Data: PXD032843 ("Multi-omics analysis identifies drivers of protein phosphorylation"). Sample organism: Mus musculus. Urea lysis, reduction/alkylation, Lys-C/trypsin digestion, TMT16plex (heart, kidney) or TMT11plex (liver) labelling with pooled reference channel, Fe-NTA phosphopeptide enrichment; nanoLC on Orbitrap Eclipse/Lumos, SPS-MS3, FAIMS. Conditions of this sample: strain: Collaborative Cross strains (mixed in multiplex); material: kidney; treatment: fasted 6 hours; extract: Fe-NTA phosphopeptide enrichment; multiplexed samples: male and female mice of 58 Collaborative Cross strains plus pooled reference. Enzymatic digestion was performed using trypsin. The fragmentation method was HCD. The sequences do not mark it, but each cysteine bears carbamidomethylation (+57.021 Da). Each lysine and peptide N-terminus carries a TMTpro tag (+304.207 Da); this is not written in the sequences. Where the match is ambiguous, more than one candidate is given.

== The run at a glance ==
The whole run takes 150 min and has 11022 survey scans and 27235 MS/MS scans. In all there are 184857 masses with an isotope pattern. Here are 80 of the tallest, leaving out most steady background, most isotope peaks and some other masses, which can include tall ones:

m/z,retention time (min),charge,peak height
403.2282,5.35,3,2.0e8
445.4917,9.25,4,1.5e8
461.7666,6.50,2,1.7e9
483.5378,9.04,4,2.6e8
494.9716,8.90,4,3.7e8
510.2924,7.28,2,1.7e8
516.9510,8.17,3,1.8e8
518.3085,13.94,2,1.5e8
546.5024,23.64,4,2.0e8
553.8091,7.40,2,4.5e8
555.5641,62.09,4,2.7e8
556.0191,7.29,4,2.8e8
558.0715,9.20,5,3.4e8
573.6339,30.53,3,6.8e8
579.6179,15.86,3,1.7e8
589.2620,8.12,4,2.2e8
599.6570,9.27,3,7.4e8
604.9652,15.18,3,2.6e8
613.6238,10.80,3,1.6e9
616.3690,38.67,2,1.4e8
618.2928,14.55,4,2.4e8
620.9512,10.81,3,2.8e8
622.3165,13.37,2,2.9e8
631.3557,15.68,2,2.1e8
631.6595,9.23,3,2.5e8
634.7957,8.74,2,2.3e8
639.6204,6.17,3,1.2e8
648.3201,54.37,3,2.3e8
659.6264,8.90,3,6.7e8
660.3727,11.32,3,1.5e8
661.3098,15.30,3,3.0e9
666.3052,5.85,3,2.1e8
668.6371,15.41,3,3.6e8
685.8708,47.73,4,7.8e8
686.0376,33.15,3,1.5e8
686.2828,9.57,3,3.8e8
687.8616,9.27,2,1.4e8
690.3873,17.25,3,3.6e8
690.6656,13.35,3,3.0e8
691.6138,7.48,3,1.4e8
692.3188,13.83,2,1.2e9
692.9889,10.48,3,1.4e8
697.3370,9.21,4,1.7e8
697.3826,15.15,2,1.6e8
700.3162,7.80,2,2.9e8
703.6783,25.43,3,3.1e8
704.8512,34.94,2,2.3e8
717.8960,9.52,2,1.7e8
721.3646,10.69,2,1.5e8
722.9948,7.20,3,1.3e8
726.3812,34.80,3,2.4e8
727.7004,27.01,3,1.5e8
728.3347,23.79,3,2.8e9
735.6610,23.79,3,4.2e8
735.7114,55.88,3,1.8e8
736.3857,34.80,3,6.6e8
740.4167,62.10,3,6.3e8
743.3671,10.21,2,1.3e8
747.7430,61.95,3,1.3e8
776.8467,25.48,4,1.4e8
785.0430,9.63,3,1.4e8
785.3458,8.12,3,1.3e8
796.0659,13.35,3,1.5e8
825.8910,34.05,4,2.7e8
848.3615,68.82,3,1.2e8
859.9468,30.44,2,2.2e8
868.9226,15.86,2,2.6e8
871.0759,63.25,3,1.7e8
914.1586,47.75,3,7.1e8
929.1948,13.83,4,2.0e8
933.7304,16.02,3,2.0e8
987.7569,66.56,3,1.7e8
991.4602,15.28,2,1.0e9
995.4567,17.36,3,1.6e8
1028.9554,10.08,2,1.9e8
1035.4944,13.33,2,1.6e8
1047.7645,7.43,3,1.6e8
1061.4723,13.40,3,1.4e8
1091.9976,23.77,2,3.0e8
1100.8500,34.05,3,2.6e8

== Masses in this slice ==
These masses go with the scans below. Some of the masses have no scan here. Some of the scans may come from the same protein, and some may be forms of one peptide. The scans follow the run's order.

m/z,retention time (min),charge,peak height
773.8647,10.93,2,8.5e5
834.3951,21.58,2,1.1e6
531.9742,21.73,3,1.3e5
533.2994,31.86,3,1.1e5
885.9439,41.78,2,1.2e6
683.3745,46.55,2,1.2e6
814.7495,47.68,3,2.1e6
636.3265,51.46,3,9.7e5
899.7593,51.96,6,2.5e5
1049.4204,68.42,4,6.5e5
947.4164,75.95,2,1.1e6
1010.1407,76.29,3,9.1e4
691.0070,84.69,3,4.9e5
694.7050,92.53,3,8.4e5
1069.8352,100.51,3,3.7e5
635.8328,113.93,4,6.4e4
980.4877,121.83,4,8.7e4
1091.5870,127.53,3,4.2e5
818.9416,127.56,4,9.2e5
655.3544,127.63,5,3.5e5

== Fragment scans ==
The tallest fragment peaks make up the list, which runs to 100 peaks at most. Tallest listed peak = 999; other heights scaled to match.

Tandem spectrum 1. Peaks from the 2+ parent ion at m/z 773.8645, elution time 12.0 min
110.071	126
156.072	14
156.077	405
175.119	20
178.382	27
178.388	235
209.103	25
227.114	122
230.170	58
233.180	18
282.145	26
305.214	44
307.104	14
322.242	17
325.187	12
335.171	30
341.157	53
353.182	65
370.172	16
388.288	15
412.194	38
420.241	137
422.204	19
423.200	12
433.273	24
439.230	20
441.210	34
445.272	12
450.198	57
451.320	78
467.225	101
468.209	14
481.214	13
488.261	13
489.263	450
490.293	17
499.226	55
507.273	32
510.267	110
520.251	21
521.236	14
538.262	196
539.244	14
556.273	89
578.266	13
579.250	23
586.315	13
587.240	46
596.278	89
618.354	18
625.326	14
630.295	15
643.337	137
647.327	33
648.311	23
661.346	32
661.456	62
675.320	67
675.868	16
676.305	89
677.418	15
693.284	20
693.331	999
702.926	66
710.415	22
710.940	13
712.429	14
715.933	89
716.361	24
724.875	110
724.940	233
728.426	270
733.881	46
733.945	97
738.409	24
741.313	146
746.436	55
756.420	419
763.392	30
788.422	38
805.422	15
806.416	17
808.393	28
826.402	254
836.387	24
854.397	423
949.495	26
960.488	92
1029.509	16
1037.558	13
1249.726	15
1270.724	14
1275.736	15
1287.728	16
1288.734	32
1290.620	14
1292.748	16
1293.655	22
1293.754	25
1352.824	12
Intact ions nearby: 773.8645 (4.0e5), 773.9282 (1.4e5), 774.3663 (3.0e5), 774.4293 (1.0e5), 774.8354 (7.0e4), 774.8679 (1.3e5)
Fragment annotation: y1 +H (156.077), y2 +A (227.114), y3 +N (341.157), y4 +A (412.194), y5 +S (499.226), y6 +P (596.278), y7 +P (693.331), y8 +I (806.416), y10 +PG (960.488), b1 +D (420.241), b2 +S(ph) (587.240), b4 +PG (741.313), b5 +I (854.397), y2-18 (209.103), y5-18 (481.214), y6-18 (578.266), y6-17 (579.250), y7-18 (675.320), y7-17 (676.305), y11-98 (1029.509), b2-98 (489.263), b3-98 (586.315), b4-98 (643.337), b5-98 (756.420), b5-18 (836.387), b8-98 (1037.558), a5 (826.402), precursor-98(2+) (724.875), int(PPS) (282.145), int(PPSA) (353.182), int(PSAN) (370.172), int(PSANA) (441.210), int(PPSAN) (467.225), int(PPSANA) (538.262), immonium H (110.071), cleaved tag (305.214)
What it could be:
* DS(ph)PGIPPSANAH (0.99)

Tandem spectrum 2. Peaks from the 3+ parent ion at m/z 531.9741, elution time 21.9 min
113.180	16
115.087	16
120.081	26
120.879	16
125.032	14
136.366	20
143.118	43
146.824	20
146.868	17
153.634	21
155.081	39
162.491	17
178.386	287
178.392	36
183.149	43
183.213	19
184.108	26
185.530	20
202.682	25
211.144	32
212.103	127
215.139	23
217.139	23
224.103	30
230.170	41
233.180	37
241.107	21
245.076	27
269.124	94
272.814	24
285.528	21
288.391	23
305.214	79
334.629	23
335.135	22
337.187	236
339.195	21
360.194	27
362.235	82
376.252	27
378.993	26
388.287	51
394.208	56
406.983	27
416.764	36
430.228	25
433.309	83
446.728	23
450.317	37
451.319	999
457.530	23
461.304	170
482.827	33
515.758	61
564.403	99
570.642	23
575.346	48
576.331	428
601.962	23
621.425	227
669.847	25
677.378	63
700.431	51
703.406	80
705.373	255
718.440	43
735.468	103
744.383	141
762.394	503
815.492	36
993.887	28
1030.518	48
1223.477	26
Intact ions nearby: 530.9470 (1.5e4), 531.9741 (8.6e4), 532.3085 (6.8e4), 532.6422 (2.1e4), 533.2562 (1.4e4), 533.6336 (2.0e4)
Fragment annotation: y1 +K (451.319), y2 +L (564.403), y3 +G (621.425), y4 +N (735.468), y5(2+) +P (416.764), b1 +G (362.235), b2 +V (461.304), b3 +D (576.331), b4 +E (705.373), b5 +G (762.394), b8 +PNG (1030.518), y4-17 (718.440), y5-17 (815.492), b5-18 (744.383), a2 (433.309), a4 (677.378), int(GP) (155.081), int(PN-28) (184.108), int(PN) (212.103), int(DE) (245.076), int(GPN) (269.124), cleaved tag (305.214)
What it could be:
* GVDEGPNGLK (0.99)

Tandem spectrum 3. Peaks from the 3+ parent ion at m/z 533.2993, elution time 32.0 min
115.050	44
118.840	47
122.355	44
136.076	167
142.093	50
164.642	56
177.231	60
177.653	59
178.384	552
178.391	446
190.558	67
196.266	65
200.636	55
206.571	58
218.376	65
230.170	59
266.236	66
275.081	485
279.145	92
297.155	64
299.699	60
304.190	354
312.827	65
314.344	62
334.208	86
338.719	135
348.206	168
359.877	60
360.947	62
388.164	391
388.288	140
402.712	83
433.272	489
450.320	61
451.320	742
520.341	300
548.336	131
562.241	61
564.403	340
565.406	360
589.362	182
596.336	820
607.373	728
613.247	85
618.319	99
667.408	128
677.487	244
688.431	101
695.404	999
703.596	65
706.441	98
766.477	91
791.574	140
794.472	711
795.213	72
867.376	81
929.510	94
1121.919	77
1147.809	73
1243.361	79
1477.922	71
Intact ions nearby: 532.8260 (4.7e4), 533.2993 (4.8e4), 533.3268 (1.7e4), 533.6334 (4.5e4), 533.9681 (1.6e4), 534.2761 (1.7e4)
Fragment annotation: y1 +K (451.320), y2 +S(ph) (618.319), y4(2+) +VS (402.712), b1 +Q (433.272), b2 +Y (596.336), b3 +V (695.404), b4 +V (794.472), y2-98 (520.341), y3-98 (607.373), y3-98(2+) (304.190), y4-98 (706.441), a3 (667.408), a4 (766.477), immonium Y (136.076)
What it could be:
* QYVVVSS(ph)K (0.95)

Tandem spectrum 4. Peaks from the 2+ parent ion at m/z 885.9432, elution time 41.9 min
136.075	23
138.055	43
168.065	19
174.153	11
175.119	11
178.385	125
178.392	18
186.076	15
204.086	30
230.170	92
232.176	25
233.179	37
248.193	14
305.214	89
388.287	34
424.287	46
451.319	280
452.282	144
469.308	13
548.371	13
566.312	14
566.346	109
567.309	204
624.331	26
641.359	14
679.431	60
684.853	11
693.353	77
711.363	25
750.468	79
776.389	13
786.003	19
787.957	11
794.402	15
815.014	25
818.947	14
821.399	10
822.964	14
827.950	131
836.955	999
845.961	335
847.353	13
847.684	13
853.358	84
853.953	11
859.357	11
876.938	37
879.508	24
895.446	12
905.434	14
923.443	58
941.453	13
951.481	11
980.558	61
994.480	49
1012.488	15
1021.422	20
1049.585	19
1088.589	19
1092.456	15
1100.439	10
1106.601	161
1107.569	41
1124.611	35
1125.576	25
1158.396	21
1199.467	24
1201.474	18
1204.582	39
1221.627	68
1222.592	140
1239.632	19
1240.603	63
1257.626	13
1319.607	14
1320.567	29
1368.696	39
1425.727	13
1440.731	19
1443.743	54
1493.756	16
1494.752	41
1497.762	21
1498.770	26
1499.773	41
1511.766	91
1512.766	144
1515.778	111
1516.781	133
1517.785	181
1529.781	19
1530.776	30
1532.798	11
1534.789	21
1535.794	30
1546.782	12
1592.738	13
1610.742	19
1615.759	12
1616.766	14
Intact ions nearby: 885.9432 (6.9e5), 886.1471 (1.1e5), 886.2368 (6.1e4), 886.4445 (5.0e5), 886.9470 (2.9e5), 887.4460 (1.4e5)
Fragment annotation: y1 +R (175.119), y7 (821.399), y11-17 (1204.582), precursor-18(2+) (876.938), cleaved tag (305.214)
What it could be:
* TSGEATVAAAICCR (0.60)

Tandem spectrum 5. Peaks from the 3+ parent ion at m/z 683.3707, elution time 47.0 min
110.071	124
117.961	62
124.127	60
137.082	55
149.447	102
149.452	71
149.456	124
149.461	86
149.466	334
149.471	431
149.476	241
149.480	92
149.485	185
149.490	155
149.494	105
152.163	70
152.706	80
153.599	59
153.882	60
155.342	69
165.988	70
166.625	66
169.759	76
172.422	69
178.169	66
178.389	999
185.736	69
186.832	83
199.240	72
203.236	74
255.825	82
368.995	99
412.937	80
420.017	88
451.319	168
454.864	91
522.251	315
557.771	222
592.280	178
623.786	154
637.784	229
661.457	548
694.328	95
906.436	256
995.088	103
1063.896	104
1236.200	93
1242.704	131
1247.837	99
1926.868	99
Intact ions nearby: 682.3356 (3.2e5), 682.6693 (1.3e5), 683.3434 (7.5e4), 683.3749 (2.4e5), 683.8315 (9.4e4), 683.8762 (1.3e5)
Fragment annotation: y1 +K (451.319), y3 +PI (661.457), b5 (906.436), b6(2+) +H (522.251), b7(2+) +A (557.771), b8(2+) +C (637.784), b9(2+) +I (694.328), immonium H (110.071)
What it could be:
* DLEEDHACIPIK (0.90)

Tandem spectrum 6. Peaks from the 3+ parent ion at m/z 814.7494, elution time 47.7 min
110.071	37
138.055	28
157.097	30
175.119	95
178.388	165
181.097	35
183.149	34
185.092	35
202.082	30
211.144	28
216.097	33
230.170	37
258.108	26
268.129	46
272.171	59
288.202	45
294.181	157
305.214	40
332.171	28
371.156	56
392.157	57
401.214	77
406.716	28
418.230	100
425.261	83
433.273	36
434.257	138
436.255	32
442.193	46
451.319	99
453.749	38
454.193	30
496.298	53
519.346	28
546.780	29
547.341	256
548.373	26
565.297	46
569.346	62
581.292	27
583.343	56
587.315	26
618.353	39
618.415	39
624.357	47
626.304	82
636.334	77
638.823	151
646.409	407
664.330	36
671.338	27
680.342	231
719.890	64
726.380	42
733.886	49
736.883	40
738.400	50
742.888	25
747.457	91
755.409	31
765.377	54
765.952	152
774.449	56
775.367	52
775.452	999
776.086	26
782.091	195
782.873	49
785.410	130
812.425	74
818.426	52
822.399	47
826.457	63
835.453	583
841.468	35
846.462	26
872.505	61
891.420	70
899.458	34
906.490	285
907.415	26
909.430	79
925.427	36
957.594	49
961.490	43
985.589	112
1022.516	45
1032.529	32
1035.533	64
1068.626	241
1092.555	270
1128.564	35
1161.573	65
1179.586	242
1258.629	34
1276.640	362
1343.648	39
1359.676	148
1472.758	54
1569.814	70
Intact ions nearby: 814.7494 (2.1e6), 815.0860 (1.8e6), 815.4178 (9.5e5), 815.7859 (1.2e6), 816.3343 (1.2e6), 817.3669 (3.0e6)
Fragment annotation: y1 +R (175.119), y2 +L (288.202), y3 +H (425.261), y4 +A (496.298), y5 +Q (624.357), y6 +N (738.400), y7 +P (835.453), y7(2+) (418.230), y8 +A (906.490), y8(2+) (453.749), y9 +E (1035.533), y10 +G (1092.555), y10(2+) (546.780), y11 +S (1179.586), y12 +P (1276.640), y12(2+) (638.823), b1 +E (434.257), b2 +L (547.341), b3 +V (646.409), b4 +E (775.452), b5 +P (872.505), b6 +L (985.589), y7-17 (818.426), y11-18 (1161.573), y11-18(2+) (581.292), y12-18 (1258.629), y13-98 (1359.676), y13-98(2+) (680.342), y14-98 (1472.758), y14-98(2+) (736.883), y15-98 (1569.814), y15-98(2+) (785.410), y17-98(2+) (899.458), b7-98 (1068.626), a2 (519.346), a3 (618.415), a4 (747.457), a6 (957.594), precursor-98(3+) (782.091), int(PS-28) (157.097), int(PL-28) (183.149), int(PS) (185.092), int(PL) (211.144), int(GEA) (258.108), int(PSGE) (371.156), int(PLT(ph)) (392.157), int(PSGEA) (442.193), immonium H (110.071), cleaved tag (305.214)
What it could be:
* ELVEPLT(ph)PSGEAPNQAHLR (0.99)

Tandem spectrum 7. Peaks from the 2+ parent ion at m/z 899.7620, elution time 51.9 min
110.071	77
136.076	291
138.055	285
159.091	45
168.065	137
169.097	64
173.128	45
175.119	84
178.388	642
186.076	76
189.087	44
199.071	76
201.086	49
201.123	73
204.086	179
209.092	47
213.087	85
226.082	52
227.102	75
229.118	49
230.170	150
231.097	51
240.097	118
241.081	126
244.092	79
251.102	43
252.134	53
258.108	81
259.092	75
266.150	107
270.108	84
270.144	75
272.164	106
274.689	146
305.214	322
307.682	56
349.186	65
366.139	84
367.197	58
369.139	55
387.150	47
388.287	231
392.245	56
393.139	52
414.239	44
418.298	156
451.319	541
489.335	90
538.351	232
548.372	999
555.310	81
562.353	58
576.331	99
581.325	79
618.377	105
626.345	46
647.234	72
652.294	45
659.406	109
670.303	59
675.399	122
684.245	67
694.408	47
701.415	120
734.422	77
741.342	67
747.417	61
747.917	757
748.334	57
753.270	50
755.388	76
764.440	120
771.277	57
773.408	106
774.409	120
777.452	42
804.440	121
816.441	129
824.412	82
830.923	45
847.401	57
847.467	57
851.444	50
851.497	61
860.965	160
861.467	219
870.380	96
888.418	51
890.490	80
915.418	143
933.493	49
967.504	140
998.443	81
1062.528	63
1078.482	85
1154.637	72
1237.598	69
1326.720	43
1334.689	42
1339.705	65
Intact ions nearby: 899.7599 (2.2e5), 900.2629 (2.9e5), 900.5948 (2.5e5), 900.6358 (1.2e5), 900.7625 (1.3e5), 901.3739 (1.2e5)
Fragment annotation: no ion series assigned
What it could be: none found

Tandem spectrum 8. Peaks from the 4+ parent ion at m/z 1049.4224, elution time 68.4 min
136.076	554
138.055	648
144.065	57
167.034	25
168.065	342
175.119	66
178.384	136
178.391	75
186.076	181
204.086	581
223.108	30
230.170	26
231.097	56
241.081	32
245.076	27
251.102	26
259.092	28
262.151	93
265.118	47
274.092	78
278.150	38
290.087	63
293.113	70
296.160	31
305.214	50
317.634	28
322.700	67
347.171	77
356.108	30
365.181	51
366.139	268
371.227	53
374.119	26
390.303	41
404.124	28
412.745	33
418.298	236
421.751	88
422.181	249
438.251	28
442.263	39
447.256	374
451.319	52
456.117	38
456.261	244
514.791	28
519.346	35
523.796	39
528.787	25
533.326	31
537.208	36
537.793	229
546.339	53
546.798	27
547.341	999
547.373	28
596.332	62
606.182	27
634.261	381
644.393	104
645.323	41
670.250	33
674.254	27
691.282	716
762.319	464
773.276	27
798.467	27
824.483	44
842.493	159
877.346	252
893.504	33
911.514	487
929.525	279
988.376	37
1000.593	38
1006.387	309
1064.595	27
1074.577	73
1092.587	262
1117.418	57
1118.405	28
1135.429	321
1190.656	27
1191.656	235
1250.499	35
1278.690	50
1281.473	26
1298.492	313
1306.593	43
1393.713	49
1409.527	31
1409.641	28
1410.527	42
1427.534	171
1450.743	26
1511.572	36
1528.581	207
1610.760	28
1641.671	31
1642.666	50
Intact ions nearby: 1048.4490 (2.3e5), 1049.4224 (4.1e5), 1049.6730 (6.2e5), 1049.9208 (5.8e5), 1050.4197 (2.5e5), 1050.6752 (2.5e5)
Fragment annotation: y1 +R (175.119), y2 +S (262.151), y3 +C (422.181), y4 +D (537.208), y5 +P (634.261), y5(2+) (317.634), y6 +G (691.282), y7 +A (762.319), y8 +D (877.346), y9 +E (1006.387), y10 +E (1135.429), y11 +Y (1298.492), y12 +E (1427.534), y13 +T (1528.581), y14 +L (1641.671), b1 +I (418.298), b2 +E (547.341), b3 +P (644.393), b5 +PT (842.493), b6 +S (929.525), b7 +Y (1092.587), b8 +V (1191.656), b9 +S (1278.690), b10 +D (1393.713), b11 +G (1450.743), b12 +C (1610.760), y6-17 (674.254), y9-18 (988.376), y10-18 (1117.418), y10-17 (1118.405), y11-17 (1281.473), y12-18 (1409.527), b5-18 (824.483), b6-18 (911.514), b7-18 (1074.577), a1 (390.303), a2 (519.346), a7 (1064.595), int(SY-28) (223.108), int(TE) (231.097), int(EE-18) (241.081), int(ED) (245.076), int(SY) (251.102), int(EE) (259.092), int(EY-28) (265.118), int(PPT-18) (278.150), int(EY) (293.113), int(PPT) (296.160), int(EED-18) (356.108), int(EED) (374.119), int(DGCA) (404.124), int(PPTSYV) (645.323), immonium Y (136.076), cleaved tag (305.214), y12-18 M+1 (1410.527), y14 M+1 (1642.666)
What it could be:
* IEPPTSYVSDGCADGEES(ph)DCLTEYEEDAGPDCSR (0.99)

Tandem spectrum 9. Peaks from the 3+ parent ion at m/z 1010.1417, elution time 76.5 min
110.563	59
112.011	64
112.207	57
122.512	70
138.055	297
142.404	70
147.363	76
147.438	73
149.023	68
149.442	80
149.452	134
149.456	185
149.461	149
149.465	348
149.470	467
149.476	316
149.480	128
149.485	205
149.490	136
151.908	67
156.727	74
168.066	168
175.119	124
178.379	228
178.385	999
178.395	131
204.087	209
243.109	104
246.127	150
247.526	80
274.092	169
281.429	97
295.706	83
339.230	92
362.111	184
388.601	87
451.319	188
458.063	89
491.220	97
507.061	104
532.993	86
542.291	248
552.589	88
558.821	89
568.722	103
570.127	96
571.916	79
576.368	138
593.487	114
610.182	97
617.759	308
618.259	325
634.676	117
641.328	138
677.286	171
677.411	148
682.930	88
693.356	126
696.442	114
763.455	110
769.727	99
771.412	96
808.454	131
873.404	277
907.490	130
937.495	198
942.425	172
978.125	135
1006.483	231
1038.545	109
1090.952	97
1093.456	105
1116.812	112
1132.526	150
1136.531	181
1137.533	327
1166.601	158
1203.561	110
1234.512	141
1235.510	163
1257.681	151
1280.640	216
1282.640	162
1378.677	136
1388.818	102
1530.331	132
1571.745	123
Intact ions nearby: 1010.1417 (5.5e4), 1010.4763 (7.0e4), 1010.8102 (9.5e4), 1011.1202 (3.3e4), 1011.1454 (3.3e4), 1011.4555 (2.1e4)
Fragment annotation: y1 +R (175.119), y4 +DSN (491.220), y6 +GE (677.286), y8 +PV (873.404), y11 +PPS(ph) (1234.512), y11(2+) (617.759), b3 +SLA (576.368), b4 +T (677.411), b5 +M (808.454), b6 +E (937.495), b7 +T (1038.545), b8 +Q (1166.601), b9 +N (1280.640), y9-98 (942.425), y11-98 (1136.531), y11(2+) M+1 (618.259), y11 M+1 (1235.510)
What it could be:
* SLATMETQNICLQPPS(ph)PVGEDSNR (0.99)

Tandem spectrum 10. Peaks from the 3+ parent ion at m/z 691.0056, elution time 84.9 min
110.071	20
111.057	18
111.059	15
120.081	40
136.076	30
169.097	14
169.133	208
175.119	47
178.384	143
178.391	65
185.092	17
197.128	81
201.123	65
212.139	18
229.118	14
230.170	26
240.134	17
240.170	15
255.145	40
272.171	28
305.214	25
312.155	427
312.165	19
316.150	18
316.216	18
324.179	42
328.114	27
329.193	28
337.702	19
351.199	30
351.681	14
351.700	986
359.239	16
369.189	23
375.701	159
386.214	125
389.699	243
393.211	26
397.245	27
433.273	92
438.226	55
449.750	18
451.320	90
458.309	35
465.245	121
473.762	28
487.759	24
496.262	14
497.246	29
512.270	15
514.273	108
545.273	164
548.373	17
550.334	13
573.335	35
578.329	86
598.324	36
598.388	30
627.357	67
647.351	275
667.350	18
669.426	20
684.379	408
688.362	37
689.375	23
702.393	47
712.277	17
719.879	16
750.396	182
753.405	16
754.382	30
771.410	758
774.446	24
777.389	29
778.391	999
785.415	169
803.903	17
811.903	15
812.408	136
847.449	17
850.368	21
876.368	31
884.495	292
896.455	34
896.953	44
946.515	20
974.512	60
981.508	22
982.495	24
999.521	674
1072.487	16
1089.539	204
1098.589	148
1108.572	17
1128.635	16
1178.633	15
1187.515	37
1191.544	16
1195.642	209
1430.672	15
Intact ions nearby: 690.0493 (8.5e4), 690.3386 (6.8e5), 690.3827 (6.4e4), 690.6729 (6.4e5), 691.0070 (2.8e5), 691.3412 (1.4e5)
Fragment annotation: y1 +R (175.119), y2 +P (272.171), y3 +G (329.193), y4 +G (386.214), y5 +Q (514.273), y6 +L (627.357), y7 +G (684.379), y8 +S (771.410), y9 +I (884.495), y10 +D (999.521), y11 +V (1098.589), y12 +P (1195.642), y12(2+) (598.324), b1 +C (465.245), b2 +I (578.329), b4 +S(ph)M (876.368), b6 +PV (1072.487), b7 +D (1187.515), y2-17 (255.145), y3-17 (312.165), y4-17 (369.189), y5-17 (497.246), y7-17 (667.350), y8-18 (753.405), y8-17 (754.382), y10-18 (981.508), y10-17 (982.495), b3-98 (647.351), b4-98 (778.391), b6-98 (974.512), b7-98 (1089.539), a2 (550.334), int(PV-28) (169.133), int(PV) (197.128), int(IS) (201.123), int(DI) (229.118), int(PVD) (312.155), int(DIS) (316.150), int(PVDIS) (512.270), cleaved tag (305.214)
What it could be:
* CIS(ph)MPVDISGLQGGPR (0.99)

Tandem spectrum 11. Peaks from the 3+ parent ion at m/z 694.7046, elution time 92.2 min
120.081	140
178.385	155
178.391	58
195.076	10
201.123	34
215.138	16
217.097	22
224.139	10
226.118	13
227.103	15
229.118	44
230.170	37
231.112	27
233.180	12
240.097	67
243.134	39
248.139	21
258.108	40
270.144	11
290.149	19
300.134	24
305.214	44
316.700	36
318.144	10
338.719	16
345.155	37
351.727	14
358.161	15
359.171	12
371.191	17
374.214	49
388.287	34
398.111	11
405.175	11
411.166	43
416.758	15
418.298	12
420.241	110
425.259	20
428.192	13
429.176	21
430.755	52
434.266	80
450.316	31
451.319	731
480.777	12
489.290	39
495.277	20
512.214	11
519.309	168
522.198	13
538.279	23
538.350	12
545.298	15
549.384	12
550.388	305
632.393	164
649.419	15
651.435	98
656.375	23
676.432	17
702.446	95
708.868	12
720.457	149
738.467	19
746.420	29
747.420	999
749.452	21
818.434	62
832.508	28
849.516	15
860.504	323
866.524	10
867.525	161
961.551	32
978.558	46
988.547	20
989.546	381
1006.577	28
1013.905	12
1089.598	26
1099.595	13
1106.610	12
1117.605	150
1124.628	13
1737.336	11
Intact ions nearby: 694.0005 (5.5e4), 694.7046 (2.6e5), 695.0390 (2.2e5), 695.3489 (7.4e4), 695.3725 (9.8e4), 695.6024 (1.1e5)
Fragment annotation: y1 +K (451.319), y2 +V (550.388), y3 +T (651.435), y4 +S(ph) (818.434), b1 +D (420.241), b2 +V (519.309), b3 +L (632.393), b4 +D (747.420), b5 +I (860.504), b6 +E (989.546), b7 +Q (1117.605), y4-98 (720.457), y5-98 (867.525), y5-98(2+) (434.266), y6-18(2+) (538.279), y7-98 (1124.628), b7-18 (1099.595), a5 (832.508), a6 (961.551), a7 (1089.598), int(TV) (201.123), int(IE-28) (215.138), int(LD) (229.118), int(EQ-18) (240.097), int(IE) (243.134), int(EQ) (258.108), int(DIE) (358.161), int(IEQ) (371.191), int(EQF) (405.175), immonium F (120.081), cleaved tag (305.214)
What it could be:
* DVLDIEQFS(ph)TVK (0.98)

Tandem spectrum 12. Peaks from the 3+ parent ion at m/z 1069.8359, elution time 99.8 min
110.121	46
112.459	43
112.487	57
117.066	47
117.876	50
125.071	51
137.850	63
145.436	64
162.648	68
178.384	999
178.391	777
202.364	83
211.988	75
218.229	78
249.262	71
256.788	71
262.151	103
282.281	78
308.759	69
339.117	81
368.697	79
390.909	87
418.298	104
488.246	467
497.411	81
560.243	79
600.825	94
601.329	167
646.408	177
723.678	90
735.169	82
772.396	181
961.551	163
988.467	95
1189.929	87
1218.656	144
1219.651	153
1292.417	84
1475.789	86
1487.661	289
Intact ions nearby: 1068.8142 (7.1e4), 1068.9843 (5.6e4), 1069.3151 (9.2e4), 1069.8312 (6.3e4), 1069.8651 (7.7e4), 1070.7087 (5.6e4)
Fragment annotation: y2 +SR (262.151), y4 +PE (488.246), y5 +L (601.329), y7 +GN (772.396), y9 +TD (988.467), y14 (1487.661), b1 +L (418.298), b3 +LD (646.408), b6 +LSD (961.551), b9-98 (1218.656), b12-98 (1475.789), b9-98 M+1 (1219.651)
What it could be:
* LLDLSDS(ph)TSVASFPSADETDGNLPESR (0.30)
* LLDLSDSTSVAS(ph)FPSADETDGNLPESR (0.25)
* LLDLSDSTS(ph)VASFPSADETDGNLPESR (0.20)
* LLDLSDST(ph)SVASFPSADETDGNLPESR (0.10)
The fragments leave the site open.

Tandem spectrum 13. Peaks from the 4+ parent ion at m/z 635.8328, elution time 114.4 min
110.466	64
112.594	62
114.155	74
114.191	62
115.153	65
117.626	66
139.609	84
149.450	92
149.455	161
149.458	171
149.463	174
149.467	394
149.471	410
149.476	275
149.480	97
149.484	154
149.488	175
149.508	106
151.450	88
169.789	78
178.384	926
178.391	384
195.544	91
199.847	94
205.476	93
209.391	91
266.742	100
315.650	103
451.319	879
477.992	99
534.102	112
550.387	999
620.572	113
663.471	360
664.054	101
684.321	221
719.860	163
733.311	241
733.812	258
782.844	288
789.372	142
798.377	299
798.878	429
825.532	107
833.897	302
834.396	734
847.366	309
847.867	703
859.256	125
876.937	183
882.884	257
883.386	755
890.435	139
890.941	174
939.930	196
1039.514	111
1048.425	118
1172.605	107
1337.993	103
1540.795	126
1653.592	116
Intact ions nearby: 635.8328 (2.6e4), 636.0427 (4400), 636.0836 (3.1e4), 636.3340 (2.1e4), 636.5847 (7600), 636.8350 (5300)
Fragment annotation: no ion series assigned
What it could be: not identified

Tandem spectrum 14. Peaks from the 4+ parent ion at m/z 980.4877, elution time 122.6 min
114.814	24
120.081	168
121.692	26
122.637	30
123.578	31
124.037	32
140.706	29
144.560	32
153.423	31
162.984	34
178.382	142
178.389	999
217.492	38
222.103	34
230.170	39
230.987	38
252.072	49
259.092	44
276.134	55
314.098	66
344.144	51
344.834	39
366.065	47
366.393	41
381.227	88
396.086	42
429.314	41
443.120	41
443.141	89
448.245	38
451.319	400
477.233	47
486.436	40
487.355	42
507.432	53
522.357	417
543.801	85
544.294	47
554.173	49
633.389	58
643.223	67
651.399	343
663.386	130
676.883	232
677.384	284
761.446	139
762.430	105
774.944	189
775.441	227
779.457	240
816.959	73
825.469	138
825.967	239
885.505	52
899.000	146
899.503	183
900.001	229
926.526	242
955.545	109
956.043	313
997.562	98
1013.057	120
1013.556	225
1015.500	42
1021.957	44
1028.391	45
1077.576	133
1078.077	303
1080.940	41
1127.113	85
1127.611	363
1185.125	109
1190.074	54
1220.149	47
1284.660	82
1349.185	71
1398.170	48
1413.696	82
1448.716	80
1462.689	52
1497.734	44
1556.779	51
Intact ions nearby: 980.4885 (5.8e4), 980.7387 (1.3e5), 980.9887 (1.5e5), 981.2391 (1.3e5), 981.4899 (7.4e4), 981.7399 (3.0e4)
Fragment annotation: y1 +K (451.319), y2 +A (522.357), y3 +E (651.399), y4 +Q (779.457), y5 +F (926.526), y6 +A (997.562), b10(2+) (676.883), b12(2+) +PV (774.944), b13(2+) +T (825.469), b14(2+) +F (899.000), b15(2+) +I (955.545), b16(2+) +D (1013.057), b17(2+) +E (1077.576), b18(2+) +V (1127.113), y3-18 (633.389), y4-18 (761.446), y4-17 (762.430), y4-18(2+) (381.227), b13-17(2+) (816.959), int(DEV) (344.144), int(TFID) (477.233), immonium F (120.081), b10(2+) M+1 (677.384), b12(2+) M+1 (775.441), b13(2+) M+1 (825.967), b14(2+) M+1 (899.503), b14(2+) M+2 (900.001), b16(2+) M+1 (1013.556), b17(2+) M+1 (1078.077)
What it could be:
* NGQEPVRPGLPVTFIDEVDS(ph)EEEAFQEAK (0.99)

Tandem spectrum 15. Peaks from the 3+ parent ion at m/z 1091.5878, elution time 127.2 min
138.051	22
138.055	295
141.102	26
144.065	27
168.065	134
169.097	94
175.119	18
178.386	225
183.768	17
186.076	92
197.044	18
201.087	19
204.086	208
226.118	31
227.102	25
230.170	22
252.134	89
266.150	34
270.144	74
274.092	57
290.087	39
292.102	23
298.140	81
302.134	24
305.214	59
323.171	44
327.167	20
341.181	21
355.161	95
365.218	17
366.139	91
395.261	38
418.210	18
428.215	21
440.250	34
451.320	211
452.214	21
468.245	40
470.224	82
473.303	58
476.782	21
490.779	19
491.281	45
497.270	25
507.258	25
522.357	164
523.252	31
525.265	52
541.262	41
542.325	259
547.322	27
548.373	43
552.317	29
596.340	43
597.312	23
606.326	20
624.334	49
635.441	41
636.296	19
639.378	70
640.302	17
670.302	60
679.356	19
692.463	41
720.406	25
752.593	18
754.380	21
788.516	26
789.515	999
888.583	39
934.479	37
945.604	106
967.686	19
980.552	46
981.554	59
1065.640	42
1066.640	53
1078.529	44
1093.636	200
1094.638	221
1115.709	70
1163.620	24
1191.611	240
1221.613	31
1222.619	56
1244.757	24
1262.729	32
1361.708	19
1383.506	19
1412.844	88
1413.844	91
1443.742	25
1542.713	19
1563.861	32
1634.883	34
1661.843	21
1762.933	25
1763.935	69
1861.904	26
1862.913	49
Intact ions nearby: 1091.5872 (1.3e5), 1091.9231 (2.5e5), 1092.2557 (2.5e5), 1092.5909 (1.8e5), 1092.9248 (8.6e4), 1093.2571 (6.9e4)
Fragment annotation: y1 +K (451.320), y2 +A (522.357), y3 +L (635.441), y4 +G (692.463), y5 +P (789.515), y5(2+) (395.261), y6 +V (888.583), y7 +G (945.604), y9 +GL (1115.709), y10 +E (1244.757), y12 +PA (1412.844), b2 +PA (473.303), b3 +S(ph) (640.302), b7 (1078.529), b8 +L (1191.611), b3-98 (542.325), b4-98 (639.378), b7-98 (980.552), b8-98 (1093.636), b15-98 (1762.933), a8 (1163.620), int(PA-28) (141.102), int(PA) (169.097), int(AE) (201.087), int(EP) (227.102), int(PAT-18) (252.134), int(PAT) (270.144), int(AEP) (298.140), int(TAE) (302.134), int(PATA) (341.181), int(PAEG) (355.161), int(PAEGL) (468.245), int(PATAE) (470.224), int(PAEGLG) (525.265), int(PATAEA) (541.262), int(PPPFL) (552.317), cleaved tag (305.214), b8-98 M+1 (1094.638), y12 M+1 (1413.844)
What it could be:
* PAS(ph)PPPFLPATAEAEPAEGLGVPGLAK (0.99)

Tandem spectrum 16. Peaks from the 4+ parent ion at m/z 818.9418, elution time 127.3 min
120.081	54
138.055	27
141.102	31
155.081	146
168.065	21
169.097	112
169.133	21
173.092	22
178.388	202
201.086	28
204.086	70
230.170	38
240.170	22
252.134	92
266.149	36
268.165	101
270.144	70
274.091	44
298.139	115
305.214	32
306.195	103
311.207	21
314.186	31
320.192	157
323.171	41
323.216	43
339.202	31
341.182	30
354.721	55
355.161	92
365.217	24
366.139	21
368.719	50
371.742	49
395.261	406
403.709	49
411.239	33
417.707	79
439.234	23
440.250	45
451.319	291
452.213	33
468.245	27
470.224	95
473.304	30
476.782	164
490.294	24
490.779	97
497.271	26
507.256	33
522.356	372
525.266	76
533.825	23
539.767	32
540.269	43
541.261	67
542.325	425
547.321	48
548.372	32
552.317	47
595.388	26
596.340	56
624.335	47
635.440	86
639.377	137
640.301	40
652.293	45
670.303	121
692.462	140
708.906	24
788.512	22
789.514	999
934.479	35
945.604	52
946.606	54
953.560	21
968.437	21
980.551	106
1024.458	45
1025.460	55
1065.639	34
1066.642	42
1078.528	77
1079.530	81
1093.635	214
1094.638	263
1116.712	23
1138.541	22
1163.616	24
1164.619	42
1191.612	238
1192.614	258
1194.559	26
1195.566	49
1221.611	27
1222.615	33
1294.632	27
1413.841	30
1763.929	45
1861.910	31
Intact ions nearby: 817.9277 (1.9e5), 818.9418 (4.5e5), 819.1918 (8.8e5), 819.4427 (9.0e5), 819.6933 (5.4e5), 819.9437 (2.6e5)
The same neutral mass as scan 15, at another charge and at about the same time. Recurring here: that scan's b8, y1, y2, y3, y4, y5, y5(2+) and y7.
Fragment annotation: y1 +K (451.319), y2 +A (522.356), y3 +L (635.440), y4 +G (692.462), y5 +P (789.514), y5(2+) (395.261), y7 +GV (945.604), b2 +PA (473.304), b3 +S(ph) (640.301), b7 (1078.528), b8 +L (1191.612), b3-98 (542.325), b4-98 (639.377), b7-98 (980.551), b8-98 (1093.635), a8 (1163.616), int(PA-28) (141.102), int(PG) (155.081), int(PA) (169.097), int(AT) (173.092), int(AE) (201.086), int(PAT-18) (252.134), int(PGL) (268.165), int(PAT) (270.144), int(AEP) (298.139), int(PGLA) (339.202), int(PATA) (341.182), int(PAEG) (355.161), int(PPPF) (439.234), int(PAEGL) (468.245), int(PATAE) (470.224), int(PAEGLG) (525.266), int(PATAEA) (541.261), int(PPPFL) (552.317), immonium F (120.081), cleaved tag (305.214), y7 M+1 (946.606), b7 M+1 (1079.530), b8-98 M+1 (1094.638), b8 M+1 (1192.614)
What it could be:
* PAS(ph)PPPFLPATAEAEPAEGLGVPGLAK (0.90)

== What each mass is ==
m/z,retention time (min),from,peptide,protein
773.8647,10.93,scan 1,DS(ph)PGIPPSANAH,Rps6ka3
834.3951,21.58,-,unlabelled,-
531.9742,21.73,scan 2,GVDEGPNGLK,Gpd1
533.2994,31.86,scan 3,QYVVVSS(ph)K,Rock1
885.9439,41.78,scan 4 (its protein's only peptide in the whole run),TSGEATVAAAICCR (uncertain),"Pcsk9, if the peptide is right (rests on one peptide)"
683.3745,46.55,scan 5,DLEEDHACIPIK,Eef2
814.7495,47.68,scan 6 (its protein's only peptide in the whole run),ELVEPLT(ph)PSGEAPNQAHLR,Egfr (rests on one peptide)
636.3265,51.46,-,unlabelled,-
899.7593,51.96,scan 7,unlabelled,-
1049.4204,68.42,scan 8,IEPPTSYVSDGCADGEES(ph)DCLTEYEEDAGPDCSR,Pnpla6
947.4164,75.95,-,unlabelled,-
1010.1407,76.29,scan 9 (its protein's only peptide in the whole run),SLATMETQNICLQPPS(ph)PVGEDSNR,Pde4dip (rests on one peptide)
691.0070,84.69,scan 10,CIS(ph)MPVDISGLQGGPR,Pnpla6
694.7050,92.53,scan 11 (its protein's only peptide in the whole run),DVLDIEQFS(ph)TVK,Grk5 (or a close relative) (rests on one peptide)
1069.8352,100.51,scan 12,LLDLSDS(ph)TSVASFPSADETDGNLPESR (site uncertain),Rock1
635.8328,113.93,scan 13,unlabelled,-
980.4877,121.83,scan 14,NGQEPVRPGLPVTFIDEVDS(ph)EEEAFQEAK,Tprn
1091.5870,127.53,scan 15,PAS(ph)PPPFLPATAEAEPAEGLGVPGLAK,Tprn
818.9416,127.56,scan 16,PAS(ph)PPPFLPATAEAEPAEGLGVPGLAK,Tprn
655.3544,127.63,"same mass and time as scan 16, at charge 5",PAS(ph)PPPFLPATAEAEPAEGLGVPGLAK,Tprn

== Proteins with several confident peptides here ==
- Scans 3 and 12: 2 peptides of Rho-associated protein kinase 1 (Rock1, P70335). These scans cover residues 1094-1120 and 1141-1148 of its 1354 residues.
- Scans 8 and 10: 2 peptides of Patatin-like phospholipase domain-containing protein 6 (Pnpla6, Q3TRM4). These scans cover residues 403-418 and 1281-1314 of its 1355 residues.
- Scans 14, 15 and 16: 2 peptides of Taperin (Tprn, A2AI08). These scans cover residues 455-510 of its 749 residues.